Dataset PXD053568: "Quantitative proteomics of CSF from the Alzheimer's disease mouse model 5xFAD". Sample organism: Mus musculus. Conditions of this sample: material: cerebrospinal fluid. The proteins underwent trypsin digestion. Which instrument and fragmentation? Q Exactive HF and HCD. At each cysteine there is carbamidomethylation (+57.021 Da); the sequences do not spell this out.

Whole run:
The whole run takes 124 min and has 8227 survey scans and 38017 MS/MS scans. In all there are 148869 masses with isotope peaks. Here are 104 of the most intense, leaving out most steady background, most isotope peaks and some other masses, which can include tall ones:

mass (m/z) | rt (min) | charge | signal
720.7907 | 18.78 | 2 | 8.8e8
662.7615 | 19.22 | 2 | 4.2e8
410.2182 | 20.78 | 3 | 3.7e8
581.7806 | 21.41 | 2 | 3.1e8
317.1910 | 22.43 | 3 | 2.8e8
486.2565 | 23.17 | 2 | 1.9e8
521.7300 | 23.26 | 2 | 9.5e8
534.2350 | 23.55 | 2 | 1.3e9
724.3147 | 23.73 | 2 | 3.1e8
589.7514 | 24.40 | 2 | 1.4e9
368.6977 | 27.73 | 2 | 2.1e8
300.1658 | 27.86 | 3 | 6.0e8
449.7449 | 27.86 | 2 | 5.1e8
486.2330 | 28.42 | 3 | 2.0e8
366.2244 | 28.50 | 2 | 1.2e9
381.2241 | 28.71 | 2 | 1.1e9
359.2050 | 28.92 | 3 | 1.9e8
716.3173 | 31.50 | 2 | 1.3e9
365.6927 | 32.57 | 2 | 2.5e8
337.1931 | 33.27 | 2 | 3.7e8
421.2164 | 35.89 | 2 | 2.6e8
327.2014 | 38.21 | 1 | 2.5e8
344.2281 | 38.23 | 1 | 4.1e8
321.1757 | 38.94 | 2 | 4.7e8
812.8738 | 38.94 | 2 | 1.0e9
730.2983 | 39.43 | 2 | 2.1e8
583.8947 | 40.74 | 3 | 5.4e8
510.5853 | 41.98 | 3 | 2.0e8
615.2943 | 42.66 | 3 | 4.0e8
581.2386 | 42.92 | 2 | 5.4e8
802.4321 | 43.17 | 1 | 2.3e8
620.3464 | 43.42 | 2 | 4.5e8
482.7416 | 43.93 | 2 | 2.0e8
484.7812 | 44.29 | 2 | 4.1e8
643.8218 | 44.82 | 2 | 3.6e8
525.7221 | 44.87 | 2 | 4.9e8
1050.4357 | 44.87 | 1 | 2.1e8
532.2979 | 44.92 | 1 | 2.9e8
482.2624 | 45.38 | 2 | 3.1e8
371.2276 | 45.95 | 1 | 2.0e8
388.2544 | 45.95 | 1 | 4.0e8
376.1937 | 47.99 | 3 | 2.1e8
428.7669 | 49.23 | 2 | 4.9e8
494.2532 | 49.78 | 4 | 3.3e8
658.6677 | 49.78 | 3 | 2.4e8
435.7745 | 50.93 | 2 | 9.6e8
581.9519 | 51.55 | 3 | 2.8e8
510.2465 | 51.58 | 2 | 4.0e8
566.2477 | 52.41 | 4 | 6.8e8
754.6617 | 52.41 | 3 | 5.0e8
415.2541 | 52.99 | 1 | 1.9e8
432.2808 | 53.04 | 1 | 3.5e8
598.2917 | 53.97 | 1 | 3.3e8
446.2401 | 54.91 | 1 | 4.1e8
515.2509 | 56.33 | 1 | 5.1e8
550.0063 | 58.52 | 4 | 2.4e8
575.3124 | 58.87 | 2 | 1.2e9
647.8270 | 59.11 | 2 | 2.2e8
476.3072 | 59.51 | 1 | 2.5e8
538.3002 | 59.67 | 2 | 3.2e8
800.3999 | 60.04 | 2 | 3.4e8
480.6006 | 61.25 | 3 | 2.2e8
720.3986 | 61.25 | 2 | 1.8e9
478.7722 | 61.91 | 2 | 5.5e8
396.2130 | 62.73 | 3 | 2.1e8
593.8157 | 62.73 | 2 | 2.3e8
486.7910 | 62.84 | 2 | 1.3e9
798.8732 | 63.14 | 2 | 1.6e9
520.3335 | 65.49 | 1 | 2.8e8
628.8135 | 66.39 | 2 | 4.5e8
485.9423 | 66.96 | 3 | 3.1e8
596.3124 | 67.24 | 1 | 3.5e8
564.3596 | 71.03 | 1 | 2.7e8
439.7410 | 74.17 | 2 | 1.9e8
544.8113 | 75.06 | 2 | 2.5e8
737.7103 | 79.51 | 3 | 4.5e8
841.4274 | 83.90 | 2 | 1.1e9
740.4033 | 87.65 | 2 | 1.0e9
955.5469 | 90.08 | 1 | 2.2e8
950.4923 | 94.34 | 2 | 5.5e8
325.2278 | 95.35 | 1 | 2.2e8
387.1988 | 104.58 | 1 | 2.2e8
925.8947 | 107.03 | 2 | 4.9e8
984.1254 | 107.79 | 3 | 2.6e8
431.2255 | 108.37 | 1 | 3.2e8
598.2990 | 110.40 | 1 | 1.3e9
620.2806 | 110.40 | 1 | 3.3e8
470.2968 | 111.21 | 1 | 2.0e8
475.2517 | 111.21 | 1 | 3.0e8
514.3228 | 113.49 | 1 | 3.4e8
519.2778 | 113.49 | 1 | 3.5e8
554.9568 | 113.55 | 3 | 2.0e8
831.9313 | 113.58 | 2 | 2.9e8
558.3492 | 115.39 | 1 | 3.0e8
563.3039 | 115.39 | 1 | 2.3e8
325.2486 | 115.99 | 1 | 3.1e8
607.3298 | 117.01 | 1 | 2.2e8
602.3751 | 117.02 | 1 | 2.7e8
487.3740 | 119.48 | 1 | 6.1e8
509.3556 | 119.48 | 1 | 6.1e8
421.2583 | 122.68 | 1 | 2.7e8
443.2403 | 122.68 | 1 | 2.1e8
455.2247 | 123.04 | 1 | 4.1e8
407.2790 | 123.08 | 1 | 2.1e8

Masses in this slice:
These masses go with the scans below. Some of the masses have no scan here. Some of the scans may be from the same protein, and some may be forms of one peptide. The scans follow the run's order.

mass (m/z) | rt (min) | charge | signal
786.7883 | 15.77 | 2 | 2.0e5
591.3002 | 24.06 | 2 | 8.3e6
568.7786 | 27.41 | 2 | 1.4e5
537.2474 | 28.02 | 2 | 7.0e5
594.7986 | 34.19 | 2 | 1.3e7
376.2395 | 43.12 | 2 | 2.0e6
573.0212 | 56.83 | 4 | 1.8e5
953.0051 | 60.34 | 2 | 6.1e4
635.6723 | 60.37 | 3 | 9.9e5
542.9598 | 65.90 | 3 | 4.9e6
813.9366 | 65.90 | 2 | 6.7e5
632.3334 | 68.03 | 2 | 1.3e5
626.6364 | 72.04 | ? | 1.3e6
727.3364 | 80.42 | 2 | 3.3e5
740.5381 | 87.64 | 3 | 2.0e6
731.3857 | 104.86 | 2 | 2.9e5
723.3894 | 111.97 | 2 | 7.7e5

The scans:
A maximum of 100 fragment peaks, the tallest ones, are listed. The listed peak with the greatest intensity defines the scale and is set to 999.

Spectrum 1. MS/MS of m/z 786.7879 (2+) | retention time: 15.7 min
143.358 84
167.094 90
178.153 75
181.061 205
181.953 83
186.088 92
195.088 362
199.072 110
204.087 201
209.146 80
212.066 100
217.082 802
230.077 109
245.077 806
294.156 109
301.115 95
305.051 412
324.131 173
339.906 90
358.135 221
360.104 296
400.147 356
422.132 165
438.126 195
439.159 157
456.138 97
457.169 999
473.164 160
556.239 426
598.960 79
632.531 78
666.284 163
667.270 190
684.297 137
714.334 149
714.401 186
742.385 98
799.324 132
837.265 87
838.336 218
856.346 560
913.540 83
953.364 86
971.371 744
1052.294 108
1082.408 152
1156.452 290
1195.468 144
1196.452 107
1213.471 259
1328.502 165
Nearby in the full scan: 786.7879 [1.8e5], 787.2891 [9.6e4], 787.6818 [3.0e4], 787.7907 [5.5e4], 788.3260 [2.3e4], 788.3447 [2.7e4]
Fragment ions:
400.147 y3 +HED
457.169 y4 +G
556.239 y5 +V
684.297 y6 +Q
799.324 y7 +D
856.346 y8 +G
971.371 y9 +D
1156.452 y11 +GQ
1213.471 y12 +G
1328.502 y13 +D
245.077 b2 +DE
360.104 b3 +D
439.159 y4-H2O
666.284 y6-H2O
667.270 y6-NH3
838.336 y8-H2O
953.364 y9-H2O
1082.408 y10-NH3
1195.468 y12-H2O
1196.452 y12-NH3
456.138 b5-H2O
217.082 a2
167.094 GH-CO internal
186.088 GQ internal
195.088 GH internal
230.077 DGG internal
294.156 VGH internal
301.115 GQD internal
324.131 GHE internal
358.135 DGGQ internal
Peptide: DEDGGQDGDQVGHED
Conf.: 99%
From: Proenkephalin-B (Pdyn, O35852)

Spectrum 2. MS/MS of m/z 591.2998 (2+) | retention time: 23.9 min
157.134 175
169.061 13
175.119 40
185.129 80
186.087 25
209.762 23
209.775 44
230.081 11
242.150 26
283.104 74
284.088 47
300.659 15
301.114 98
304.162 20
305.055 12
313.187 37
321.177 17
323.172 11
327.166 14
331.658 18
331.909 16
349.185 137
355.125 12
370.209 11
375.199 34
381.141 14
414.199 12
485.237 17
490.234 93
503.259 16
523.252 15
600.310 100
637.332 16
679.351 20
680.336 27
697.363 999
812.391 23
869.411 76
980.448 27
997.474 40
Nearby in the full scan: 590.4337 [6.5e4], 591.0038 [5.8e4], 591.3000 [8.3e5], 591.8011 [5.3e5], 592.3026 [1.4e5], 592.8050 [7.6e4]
Fragment ions:
175.119 y1 +R
304.162 y2 +E
375.199 y3 +A
503.259 y4 +Q
600.310 y5 +P
300.659 y5 2+
697.363 y6 +P
349.185 y6 2+
812.391 y7 +D
869.411 y8 +G
997.474 y9 +Q
185.129 b2 +AL
313.187 b3 +Q
370.209 b4 +G
485.237 b5 +D
680.336 y6-NH3
980.448 y9-NH3
490.234 y9-H2O 2+
157.134 a2
186.087 QG internal
242.150 LQ internal
301.114 QGD internal
323.172 PPQ internal
414.199 LQGD internal
523.252 PPQAE internal
Peptide: ALQGDPPQAER
Conf.: 99%
From: Amyloid beta precursor like protein 1 (Aplp1, Q03157)

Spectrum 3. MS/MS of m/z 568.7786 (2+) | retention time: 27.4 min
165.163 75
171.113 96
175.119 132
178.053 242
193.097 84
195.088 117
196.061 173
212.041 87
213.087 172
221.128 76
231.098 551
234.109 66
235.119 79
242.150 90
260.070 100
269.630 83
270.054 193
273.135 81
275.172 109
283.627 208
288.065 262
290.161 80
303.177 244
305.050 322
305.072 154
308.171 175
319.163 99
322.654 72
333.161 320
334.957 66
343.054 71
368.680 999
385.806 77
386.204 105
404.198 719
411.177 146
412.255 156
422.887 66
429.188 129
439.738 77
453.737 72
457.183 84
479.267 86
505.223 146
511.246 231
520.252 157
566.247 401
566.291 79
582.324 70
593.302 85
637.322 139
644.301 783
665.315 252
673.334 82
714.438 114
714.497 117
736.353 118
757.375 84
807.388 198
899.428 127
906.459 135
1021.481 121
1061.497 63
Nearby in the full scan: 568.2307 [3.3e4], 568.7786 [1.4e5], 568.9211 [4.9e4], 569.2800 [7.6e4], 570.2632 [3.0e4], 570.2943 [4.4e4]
Fragment ions:
231.098 y2 +DP
429.188 b3 +HYQ
566.247 b4 +H
665.315 b5 +V
333.161 b5 2+
736.353 b6 +A
368.680 b6 2+
807.388 b7 +A
404.198 b7 2+
906.459 b8 +V
453.737 b8 2+
1021.481 b9 +D
511.246 b9 2+
213.087 y2-H2O
411.177 b3-H2O
273.135 a2
637.322 a5
171.113 VA internal
242.150 VAA internal
308.171 HVA internal
Peptide: HYQHVAAVDP
Conf.: 99%
From: Amyloid beta precursor like protein 1 (Aplp1, Q03157)

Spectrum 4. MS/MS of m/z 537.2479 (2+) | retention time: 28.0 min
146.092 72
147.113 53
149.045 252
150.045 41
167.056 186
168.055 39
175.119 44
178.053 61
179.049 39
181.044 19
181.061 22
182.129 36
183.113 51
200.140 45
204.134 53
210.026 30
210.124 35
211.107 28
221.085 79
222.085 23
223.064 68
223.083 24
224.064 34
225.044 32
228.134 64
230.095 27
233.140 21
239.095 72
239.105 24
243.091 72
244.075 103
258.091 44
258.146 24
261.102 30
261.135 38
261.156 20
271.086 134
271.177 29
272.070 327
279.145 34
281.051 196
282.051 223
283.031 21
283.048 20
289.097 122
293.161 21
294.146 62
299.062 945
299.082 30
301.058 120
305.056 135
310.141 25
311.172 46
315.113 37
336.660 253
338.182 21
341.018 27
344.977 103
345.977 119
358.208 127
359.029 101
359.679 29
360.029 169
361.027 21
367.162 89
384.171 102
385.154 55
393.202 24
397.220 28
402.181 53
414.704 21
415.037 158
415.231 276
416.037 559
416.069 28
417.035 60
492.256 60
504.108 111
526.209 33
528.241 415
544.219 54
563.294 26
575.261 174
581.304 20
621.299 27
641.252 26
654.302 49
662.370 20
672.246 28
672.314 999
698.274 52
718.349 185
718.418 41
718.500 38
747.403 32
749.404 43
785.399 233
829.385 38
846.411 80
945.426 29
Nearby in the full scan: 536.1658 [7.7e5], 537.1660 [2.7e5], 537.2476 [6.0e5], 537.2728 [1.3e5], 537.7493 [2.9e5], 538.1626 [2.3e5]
Fragment ions:
147.113 y1 +K
204.134 y2 +G
261.156 y3 +G
358.208 y4 +P
415.231 y5 +G
575.261 y6 +C
672.314 y7 +P
336.660 y7 2+
785.399 y8 +L
393.202 y8 2+
945.426 y9 +C
289.097 b2 +QC
402.181 b3 +L
271.086 b2-H2O
272.070 b2-NH3
384.171 b3-H2O
385.154 b3-NH3
641.252 b5-H2O
698.274 b6-H2O
261.102 a2
528.241 prec-H2O 2+
315.113 PCG internal
526.209 PCGPGG internal
Peptide: QCLPCGPGGK
Conf.: 99%
From: Vasopressin-neurophysin 2-copeptin (Avp, P35455)

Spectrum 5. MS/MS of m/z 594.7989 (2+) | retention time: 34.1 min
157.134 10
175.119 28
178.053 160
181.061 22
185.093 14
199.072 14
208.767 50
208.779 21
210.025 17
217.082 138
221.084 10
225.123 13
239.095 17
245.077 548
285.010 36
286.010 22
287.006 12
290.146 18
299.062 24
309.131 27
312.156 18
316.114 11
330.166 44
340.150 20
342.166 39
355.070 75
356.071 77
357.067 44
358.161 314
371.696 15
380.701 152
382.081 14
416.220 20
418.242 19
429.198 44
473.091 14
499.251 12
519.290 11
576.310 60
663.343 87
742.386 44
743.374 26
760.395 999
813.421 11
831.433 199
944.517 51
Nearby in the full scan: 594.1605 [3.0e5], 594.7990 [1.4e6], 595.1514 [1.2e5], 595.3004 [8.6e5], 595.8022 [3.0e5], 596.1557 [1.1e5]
Fragment ions:
175.119 y1 +R
418.242 y4 +GVS
519.290 y5 +T
576.310 y6 +G
663.343 y7 +S
760.395 y8 +P
380.701 y8 2+
831.433 y9 +A
416.220 y9 2+
944.517 y10 +L
245.077 b2 +DE
358.161 b3 +L
429.198 b4 +A
742.386 y8-H2O
743.374 y8-NH3
371.696 y8-H2O 2+
813.421 y9-H2O
340.150 b3-H2O
217.082 a2
330.166 a3
185.093 PS internal
499.251 PSGTGV internal
Peptide: DELAPSGTGVSR
Conf.: 99%
From: Amyloid beta precursor like protein 1 (Aplp1, Q03157)

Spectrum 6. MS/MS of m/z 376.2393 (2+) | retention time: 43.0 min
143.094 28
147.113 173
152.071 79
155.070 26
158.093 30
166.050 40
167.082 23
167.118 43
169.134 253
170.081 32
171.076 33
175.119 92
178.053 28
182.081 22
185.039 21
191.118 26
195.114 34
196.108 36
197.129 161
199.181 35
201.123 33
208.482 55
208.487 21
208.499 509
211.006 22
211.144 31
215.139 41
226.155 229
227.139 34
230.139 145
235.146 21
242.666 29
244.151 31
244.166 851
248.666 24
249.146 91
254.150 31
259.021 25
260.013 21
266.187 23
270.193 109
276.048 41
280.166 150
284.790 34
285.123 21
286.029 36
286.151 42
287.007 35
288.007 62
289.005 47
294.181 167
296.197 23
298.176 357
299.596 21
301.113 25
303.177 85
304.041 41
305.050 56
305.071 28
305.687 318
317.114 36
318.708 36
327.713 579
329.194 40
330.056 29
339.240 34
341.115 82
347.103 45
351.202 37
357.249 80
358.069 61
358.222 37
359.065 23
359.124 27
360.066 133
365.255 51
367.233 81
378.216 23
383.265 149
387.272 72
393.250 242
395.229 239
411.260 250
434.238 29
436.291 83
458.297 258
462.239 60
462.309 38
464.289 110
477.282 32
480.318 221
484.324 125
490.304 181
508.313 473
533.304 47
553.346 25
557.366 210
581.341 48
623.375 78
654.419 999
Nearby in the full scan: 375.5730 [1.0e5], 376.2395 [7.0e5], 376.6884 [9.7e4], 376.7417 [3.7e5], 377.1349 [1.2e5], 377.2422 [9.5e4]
Fragment ions:
147.113 y1 +K
244.166 y2 +P
357.249 y3 +L
458.297 y4 +T
557.366 y5 +V
654.419 y6 +P
327.713 y6 2+
195.114 b2 +PP
294.181 b3 +V
395.229 b4 +T
508.313 b5 +L
226.155 y2-H2O
227.139 y2-NH3
339.240 y3-H2O
318.708 y6-H2O 2+
490.304 b5-H2O
167.118 a2
266.187 a3
480.318 a5
367.233 prec-H2O 2+
169.134 PV-CO internal
197.129 PV internal
201.123 VT internal
211.144 LP internal
215.139 TL internal
280.166 PVT-H2O internal
298.176 PVT internal
411.260 PVTL internal
Peptide: PPVTLPK
Conf.: 99%
From: Amyloid beta precursor like protein 1 (Aplp1, Q03157)

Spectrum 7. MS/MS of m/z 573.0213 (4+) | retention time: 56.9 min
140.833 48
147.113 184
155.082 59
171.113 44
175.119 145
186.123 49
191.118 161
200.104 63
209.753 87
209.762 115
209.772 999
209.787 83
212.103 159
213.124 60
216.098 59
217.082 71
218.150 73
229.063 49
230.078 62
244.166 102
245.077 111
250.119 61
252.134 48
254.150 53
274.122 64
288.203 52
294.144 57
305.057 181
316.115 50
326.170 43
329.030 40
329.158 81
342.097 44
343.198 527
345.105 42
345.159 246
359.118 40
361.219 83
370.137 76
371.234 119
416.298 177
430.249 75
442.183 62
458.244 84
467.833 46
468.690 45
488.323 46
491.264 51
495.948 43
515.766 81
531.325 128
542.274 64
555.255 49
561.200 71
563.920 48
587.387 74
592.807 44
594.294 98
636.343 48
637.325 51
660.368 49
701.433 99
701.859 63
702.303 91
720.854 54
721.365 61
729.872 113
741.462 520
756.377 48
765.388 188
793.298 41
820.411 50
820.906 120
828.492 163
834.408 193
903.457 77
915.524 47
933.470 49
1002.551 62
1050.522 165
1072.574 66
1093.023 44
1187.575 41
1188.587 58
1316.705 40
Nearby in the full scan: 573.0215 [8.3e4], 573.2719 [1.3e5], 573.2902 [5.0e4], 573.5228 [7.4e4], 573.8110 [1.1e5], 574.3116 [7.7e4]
Fragment ions:
147.113 y1 +K
416.298 y3 +LR
531.325 y4 +D
660.368 y5 +E
903.457 y7 +NE
1050.522 y8 +F
1187.575 y9 +H
594.294 y9 2+
729.872 y12 2+ +GTL
765.388 y13 2+ +A
561.200 b5
756.377 y13-H2O 2+
820.411 y14-H2O 2+
820.906 y14-NH3 2+
229.063 b2-NH3
1188.587 y9 13C
Peptide: MNDEAAQAGTLHFNEEDLRK
Conf.: 99%
From: Proenkephalin-B (Pdyn, O35852)

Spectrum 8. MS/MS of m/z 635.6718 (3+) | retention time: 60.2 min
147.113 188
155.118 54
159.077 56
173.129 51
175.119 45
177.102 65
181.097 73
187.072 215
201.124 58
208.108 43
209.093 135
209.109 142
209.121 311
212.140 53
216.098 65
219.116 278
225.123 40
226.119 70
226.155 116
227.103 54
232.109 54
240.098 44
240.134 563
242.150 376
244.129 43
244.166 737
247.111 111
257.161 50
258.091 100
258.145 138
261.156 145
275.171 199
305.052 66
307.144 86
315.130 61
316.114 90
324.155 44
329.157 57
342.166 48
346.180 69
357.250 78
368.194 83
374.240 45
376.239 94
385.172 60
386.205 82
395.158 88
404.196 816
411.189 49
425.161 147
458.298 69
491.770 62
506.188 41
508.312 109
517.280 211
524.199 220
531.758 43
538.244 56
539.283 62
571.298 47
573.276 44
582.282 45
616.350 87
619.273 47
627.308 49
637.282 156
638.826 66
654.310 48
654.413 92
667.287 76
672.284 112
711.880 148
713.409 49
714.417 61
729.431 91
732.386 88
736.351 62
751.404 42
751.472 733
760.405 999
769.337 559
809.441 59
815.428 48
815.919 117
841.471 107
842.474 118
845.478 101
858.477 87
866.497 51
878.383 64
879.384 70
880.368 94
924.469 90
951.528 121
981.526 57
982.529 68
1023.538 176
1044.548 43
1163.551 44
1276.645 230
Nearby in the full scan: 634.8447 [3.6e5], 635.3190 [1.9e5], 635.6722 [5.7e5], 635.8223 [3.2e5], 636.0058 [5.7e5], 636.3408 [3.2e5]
Compared with scan 6, this peptide measures about 1153.53 Da heavier. Recurring here: that scan's y1, y2, y3, y4 and y6.
Fragment ions:
147.113 y1 +K
244.166 y2 +P
357.250 y3 +L
458.298 y4 +T
654.413 y6 +PV
751.472 y7 +P
376.239 y7 2+
866.497 y8 +D
981.526 y9 +D
711.880 y13 2+
760.405 y14 2+ +P
258.145 b3 +GSL
386.205 b4 +Q
226.155 y2-H2O
751.404 y14-H2O 2+
815.428 y15-H2O 2+
815.919 y15-NH3 2+
240.134 b3-H2O
368.194 b4-H2O
324.155 PPE internal
411.189 PPES internal
508.312 PPVTL internal
539.283 PPESK internal
654.310 PPESKD internal
672.284 PESKDD internal
982.529 y9 13C
Peptide: GSLQPPESKDDPPVTLPK
Conf.: 99%
From: Amyloid beta precursor like protein 1 (Aplp1, Q03157)

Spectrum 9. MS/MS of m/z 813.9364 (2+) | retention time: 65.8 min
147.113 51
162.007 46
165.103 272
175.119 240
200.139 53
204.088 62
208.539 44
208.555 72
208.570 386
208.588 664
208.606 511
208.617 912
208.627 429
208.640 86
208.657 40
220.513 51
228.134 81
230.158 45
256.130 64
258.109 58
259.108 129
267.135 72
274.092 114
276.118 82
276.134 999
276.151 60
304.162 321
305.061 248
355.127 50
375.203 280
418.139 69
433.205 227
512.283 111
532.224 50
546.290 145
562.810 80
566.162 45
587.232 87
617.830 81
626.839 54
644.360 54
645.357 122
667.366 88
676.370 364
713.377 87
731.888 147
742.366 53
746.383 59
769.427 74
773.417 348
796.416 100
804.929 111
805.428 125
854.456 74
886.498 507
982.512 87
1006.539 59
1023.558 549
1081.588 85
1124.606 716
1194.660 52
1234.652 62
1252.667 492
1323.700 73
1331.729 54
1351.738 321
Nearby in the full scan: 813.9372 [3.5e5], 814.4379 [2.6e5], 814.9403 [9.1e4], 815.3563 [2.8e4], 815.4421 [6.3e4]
Fragment ions:
175.119 y1 +R
304.162 y2 +E
433.205 y3 +E
546.290 y4 +I
645.357 y5 +V
773.417 y6 +Q
886.498 y7 +L
1023.558 y8 +H
512.283 y8 2+
1124.606 y9 +T
562.810 y9 2+
1252.667 y10 +Q
626.839 y10 2+
1351.738 y11 +V
676.370 y11 2+
276.134 b2 +FQ
375.203 b3 +V
854.456 b7
982.512 b8 +Q
1081.588 b9 +V
1194.660 b10 +I
1323.700 b11 +E
1006.539 y8-NH3
1234.652 y10-H2O
617.830 y10-H2O 2+
667.366 y11-H2O 2+
731.888 y12-NH3 2+
259.108 b2-NH3
804.929 prec-H2O 2+
805.428 prec-NH3 2+
200.139 QV-CO internal
228.134 QV internal
Peptide: FQVQTHLQVIEER
Conf.: 99%
From: Amyloid beta precursor like protein 1 (Aplp1, Q03157)

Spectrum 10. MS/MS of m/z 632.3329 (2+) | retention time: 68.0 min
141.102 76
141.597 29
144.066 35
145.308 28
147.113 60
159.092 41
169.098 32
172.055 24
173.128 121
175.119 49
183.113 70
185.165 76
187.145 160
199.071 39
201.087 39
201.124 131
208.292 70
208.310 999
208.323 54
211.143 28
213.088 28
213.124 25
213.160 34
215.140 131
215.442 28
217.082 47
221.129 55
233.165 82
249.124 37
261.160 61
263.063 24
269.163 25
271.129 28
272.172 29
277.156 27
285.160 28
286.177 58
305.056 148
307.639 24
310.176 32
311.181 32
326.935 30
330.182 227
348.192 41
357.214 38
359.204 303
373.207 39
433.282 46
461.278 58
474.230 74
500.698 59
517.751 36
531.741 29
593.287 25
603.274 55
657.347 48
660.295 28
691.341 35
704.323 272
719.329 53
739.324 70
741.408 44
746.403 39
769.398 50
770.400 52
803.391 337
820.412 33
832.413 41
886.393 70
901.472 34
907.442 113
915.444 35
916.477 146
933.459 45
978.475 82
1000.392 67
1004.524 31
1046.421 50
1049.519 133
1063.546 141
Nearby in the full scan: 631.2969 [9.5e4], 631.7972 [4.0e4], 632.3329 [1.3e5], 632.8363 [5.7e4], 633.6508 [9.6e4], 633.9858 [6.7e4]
Fragment ions:
175.119 y1 +R
359.204 y3 +PS
474.230 y4 +D
603.274 y5 +E
704.323 y6 +T
803.391 y7 +V
916.477 y8 +L
1063.546 y9 +F
201.124 b2 +VT
348.192 b3 +F
461.278 b4 +L
183.113 b2-H2O
330.182 b3-H2O
173.128 a2
433.282 a4
Peptide: VTFLVTEDPSR
Conf.: 99%
From: von Willebrand factor A domain-containing protein 7 (Vwa7, Q9JHA8)

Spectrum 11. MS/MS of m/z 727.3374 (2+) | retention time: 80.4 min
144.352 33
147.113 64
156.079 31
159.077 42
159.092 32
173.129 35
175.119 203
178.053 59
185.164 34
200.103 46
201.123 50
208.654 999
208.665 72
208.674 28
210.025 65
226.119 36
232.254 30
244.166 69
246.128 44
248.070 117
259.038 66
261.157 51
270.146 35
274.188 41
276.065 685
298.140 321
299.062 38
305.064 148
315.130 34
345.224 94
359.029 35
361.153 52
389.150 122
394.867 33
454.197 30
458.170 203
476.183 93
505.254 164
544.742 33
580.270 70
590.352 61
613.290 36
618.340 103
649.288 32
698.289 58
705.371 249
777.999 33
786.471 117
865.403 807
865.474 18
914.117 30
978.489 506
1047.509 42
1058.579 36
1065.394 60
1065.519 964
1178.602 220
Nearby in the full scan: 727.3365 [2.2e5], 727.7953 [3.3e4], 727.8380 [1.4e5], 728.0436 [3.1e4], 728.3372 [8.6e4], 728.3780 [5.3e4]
Fragment ions:
175.119 y1 +R
274.188 y2 +V
345.224 y3 +A
505.254 y4 +C
618.340 y5 +L
705.371 y6 +S
865.403 y7 +C
978.489 y8 +L
1065.519 y9 +S
1178.602 y10 +L
276.065 b2 +DC
389.150 b3 +L
476.183 b4 +S
1047.509 y9-H2O
458.170 b4-H2O
248.070 a2
361.153 a3
173.129 LS-CO internal
201.123 LS internal
Peptide: DCLSLCSLCAVR
Conf.: 99%
From: Proenkephalin-B (Pdyn, O35852)

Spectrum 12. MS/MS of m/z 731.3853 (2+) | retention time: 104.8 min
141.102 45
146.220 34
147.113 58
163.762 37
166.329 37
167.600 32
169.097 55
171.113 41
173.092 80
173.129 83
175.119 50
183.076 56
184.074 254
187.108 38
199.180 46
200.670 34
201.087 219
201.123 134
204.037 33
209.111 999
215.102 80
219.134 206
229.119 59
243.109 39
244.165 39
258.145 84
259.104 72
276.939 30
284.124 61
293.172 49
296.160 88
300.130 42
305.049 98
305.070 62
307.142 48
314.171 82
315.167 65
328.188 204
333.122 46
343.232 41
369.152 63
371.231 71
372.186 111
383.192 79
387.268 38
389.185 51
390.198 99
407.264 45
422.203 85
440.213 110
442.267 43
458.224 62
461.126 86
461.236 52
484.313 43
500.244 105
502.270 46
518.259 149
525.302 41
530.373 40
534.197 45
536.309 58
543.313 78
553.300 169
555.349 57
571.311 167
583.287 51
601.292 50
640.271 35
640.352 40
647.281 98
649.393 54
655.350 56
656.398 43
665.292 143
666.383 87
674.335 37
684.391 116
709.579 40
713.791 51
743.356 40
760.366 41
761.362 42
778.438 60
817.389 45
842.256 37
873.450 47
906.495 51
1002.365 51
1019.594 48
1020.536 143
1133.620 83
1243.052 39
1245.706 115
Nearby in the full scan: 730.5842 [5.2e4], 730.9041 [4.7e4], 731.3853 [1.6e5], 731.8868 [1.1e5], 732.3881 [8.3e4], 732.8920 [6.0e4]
Fragment ions:
219.134 y2 +SL
390.198 y5 +GGG
461.236 y6 +A
518.259 y7 +G
665.292 y8 +M(+15.99)
201.087 b2 +EA
314.171 b3 +L
458.224 b5 +SG
571.311 b6 +L
684.391 b7 +L
201.123 y2-H2O
258.145 y3-H2O
315.167 y4-H2O
372.186 y5-H2O
500.244 y7-H2O
601.292 y8-CH4SO
647.281 y8-H2O
760.366 y9-H2O
873.450 y10-H2O
183.076 b2-H2O
296.160 b3-H2O
383.192 b4-H2O
440.213 b5-H2O
553.300 b6-H2O
666.383 b7-H2O
173.092 a2
543.313 a6
656.398 a7
243.109 GAGG internal
259.104 GGGS internal
333.122 M(+15.99)GAG internal
371.231 LSGL internal
389.185 IM(+15.99)GA internal
Peptide: EALSGLLIM(+15.99)GAGGGSL
Conf.: 99%
From: Amyloid beta precursor like protein 1 (Aplp1, Q03157)

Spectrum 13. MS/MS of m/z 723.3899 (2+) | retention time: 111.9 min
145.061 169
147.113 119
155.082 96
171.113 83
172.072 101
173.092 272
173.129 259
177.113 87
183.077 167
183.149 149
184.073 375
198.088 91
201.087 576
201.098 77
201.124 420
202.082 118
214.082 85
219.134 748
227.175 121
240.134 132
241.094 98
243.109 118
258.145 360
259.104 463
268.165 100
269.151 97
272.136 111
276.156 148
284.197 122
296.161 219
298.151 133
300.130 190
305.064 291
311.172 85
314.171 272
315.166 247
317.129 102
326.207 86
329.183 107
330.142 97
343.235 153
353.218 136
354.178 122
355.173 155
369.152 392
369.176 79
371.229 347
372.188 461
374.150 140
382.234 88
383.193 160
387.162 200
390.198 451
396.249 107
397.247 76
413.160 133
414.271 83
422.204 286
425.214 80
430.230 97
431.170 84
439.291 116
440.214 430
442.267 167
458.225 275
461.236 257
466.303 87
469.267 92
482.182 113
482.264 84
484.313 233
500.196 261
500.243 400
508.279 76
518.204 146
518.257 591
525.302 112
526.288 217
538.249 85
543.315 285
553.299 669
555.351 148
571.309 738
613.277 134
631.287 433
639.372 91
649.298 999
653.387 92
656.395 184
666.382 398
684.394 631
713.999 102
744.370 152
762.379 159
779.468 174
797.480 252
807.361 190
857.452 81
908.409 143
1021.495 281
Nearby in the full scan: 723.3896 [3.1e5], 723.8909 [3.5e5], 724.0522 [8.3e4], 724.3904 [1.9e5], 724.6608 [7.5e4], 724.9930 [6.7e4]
Against scan 12, this peptide measures about 15.99 Da lighter. Shared peaks include that scan's b3, b5, b6, b7, y2, y5, y6 and y7. Moved by the same mass: that scan's y8 to 649.298.
Fragment ions:
219.134 y2 +SL
276.156 y3 +G
390.198 y5 +GG
461.236 y6 +A
518.257 y7 +G
649.298 y8 +M
762.379 y9 +I
201.087 b2 +EA
314.171 b3 +L
458.225 b5 +SG
571.309 b6 +L
684.394 b7 +L
797.480 b8 +I
201.124 y2-H2O
258.145 y3-H2O
315.166 y4-H2O
372.188 y5-H2O
500.243 y7-H2O
631.287 y8-H2O
744.370 y9-H2O
857.452 y10-H2O
183.077 b2-H2O
296.161 b3-H2O
383.193 b4-H2O
440.214 b5-H2O
553.299 b6-H2O
666.382 b7-H2O
779.468 b8-H2O
173.092 a2
430.230 a5
543.315 a6
656.395 a7
145.061 SG internal
171.113 GL internal
172.072 GGG internal
184.073 GGS-H2O internal
202.082 GGS internal
227.175 LL internal
243.109 GAGG internal
259.104 GGGS internal
284.197 GLL internal
317.129 MGAG internal
329.183 ALSG internal
371.229 LSGL internal
Peptide: EALSGLLIMGAGGGSL
Conf.: 99%
From: Amyloid beta precursor like protein 1 (Aplp1, Q03157)

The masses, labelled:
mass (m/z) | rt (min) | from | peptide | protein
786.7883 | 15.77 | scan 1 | DEDGGQDGDQVGHED | Pdyn
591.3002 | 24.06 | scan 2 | ALQGDPPQAER | Aplp1
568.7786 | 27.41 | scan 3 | HYQHVAAVDP | Aplp1
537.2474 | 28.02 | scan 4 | QCLPCGPGGK | Avp
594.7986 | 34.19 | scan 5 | DELAPSGTGVSR | Aplp1
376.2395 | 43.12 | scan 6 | PPVTLPK | Aplp1
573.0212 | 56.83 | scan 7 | MNDEAAQAGTLHFNEEDLRK | Pdyn
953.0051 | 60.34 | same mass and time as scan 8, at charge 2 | GSLQPPESKDDPPVTLPK | Aplp1
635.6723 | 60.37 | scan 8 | GSLQPPESKDDPPVTLPK | Aplp1
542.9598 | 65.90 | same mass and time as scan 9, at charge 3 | FQVQTHLQVIEER | Aplp1
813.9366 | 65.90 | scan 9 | FQVQTHLQVIEER | Aplp1
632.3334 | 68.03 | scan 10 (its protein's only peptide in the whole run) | VTFLVTEDPSR | Vwa7 (rests on one peptide)
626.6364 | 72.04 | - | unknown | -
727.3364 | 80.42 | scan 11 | DCLSLCSLCAVR | Pdyn
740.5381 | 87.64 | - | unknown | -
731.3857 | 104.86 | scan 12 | EALSGLLIM(+15.99)GAGGGSL | Aplp1
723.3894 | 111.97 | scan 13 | EALSGLLIMGAGGGSL | Aplp1

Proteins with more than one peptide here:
- Scans 1, 7 and 11: 3 peptides of Proenkephalin-B (Pdyn, O35852). These scans cover residues 22-33, 142-161 and 183-197 of its 248 residues.
- Scans 2, 3, 5, 6, 8, 9, 12 and 13: 7 peptides of Amyloid beta precursor like protein 1 (Aplp1, Q03157). These scans cover residues 402-412, 434-443, 451-463, 512-529 and 572-599 of its 654 residues.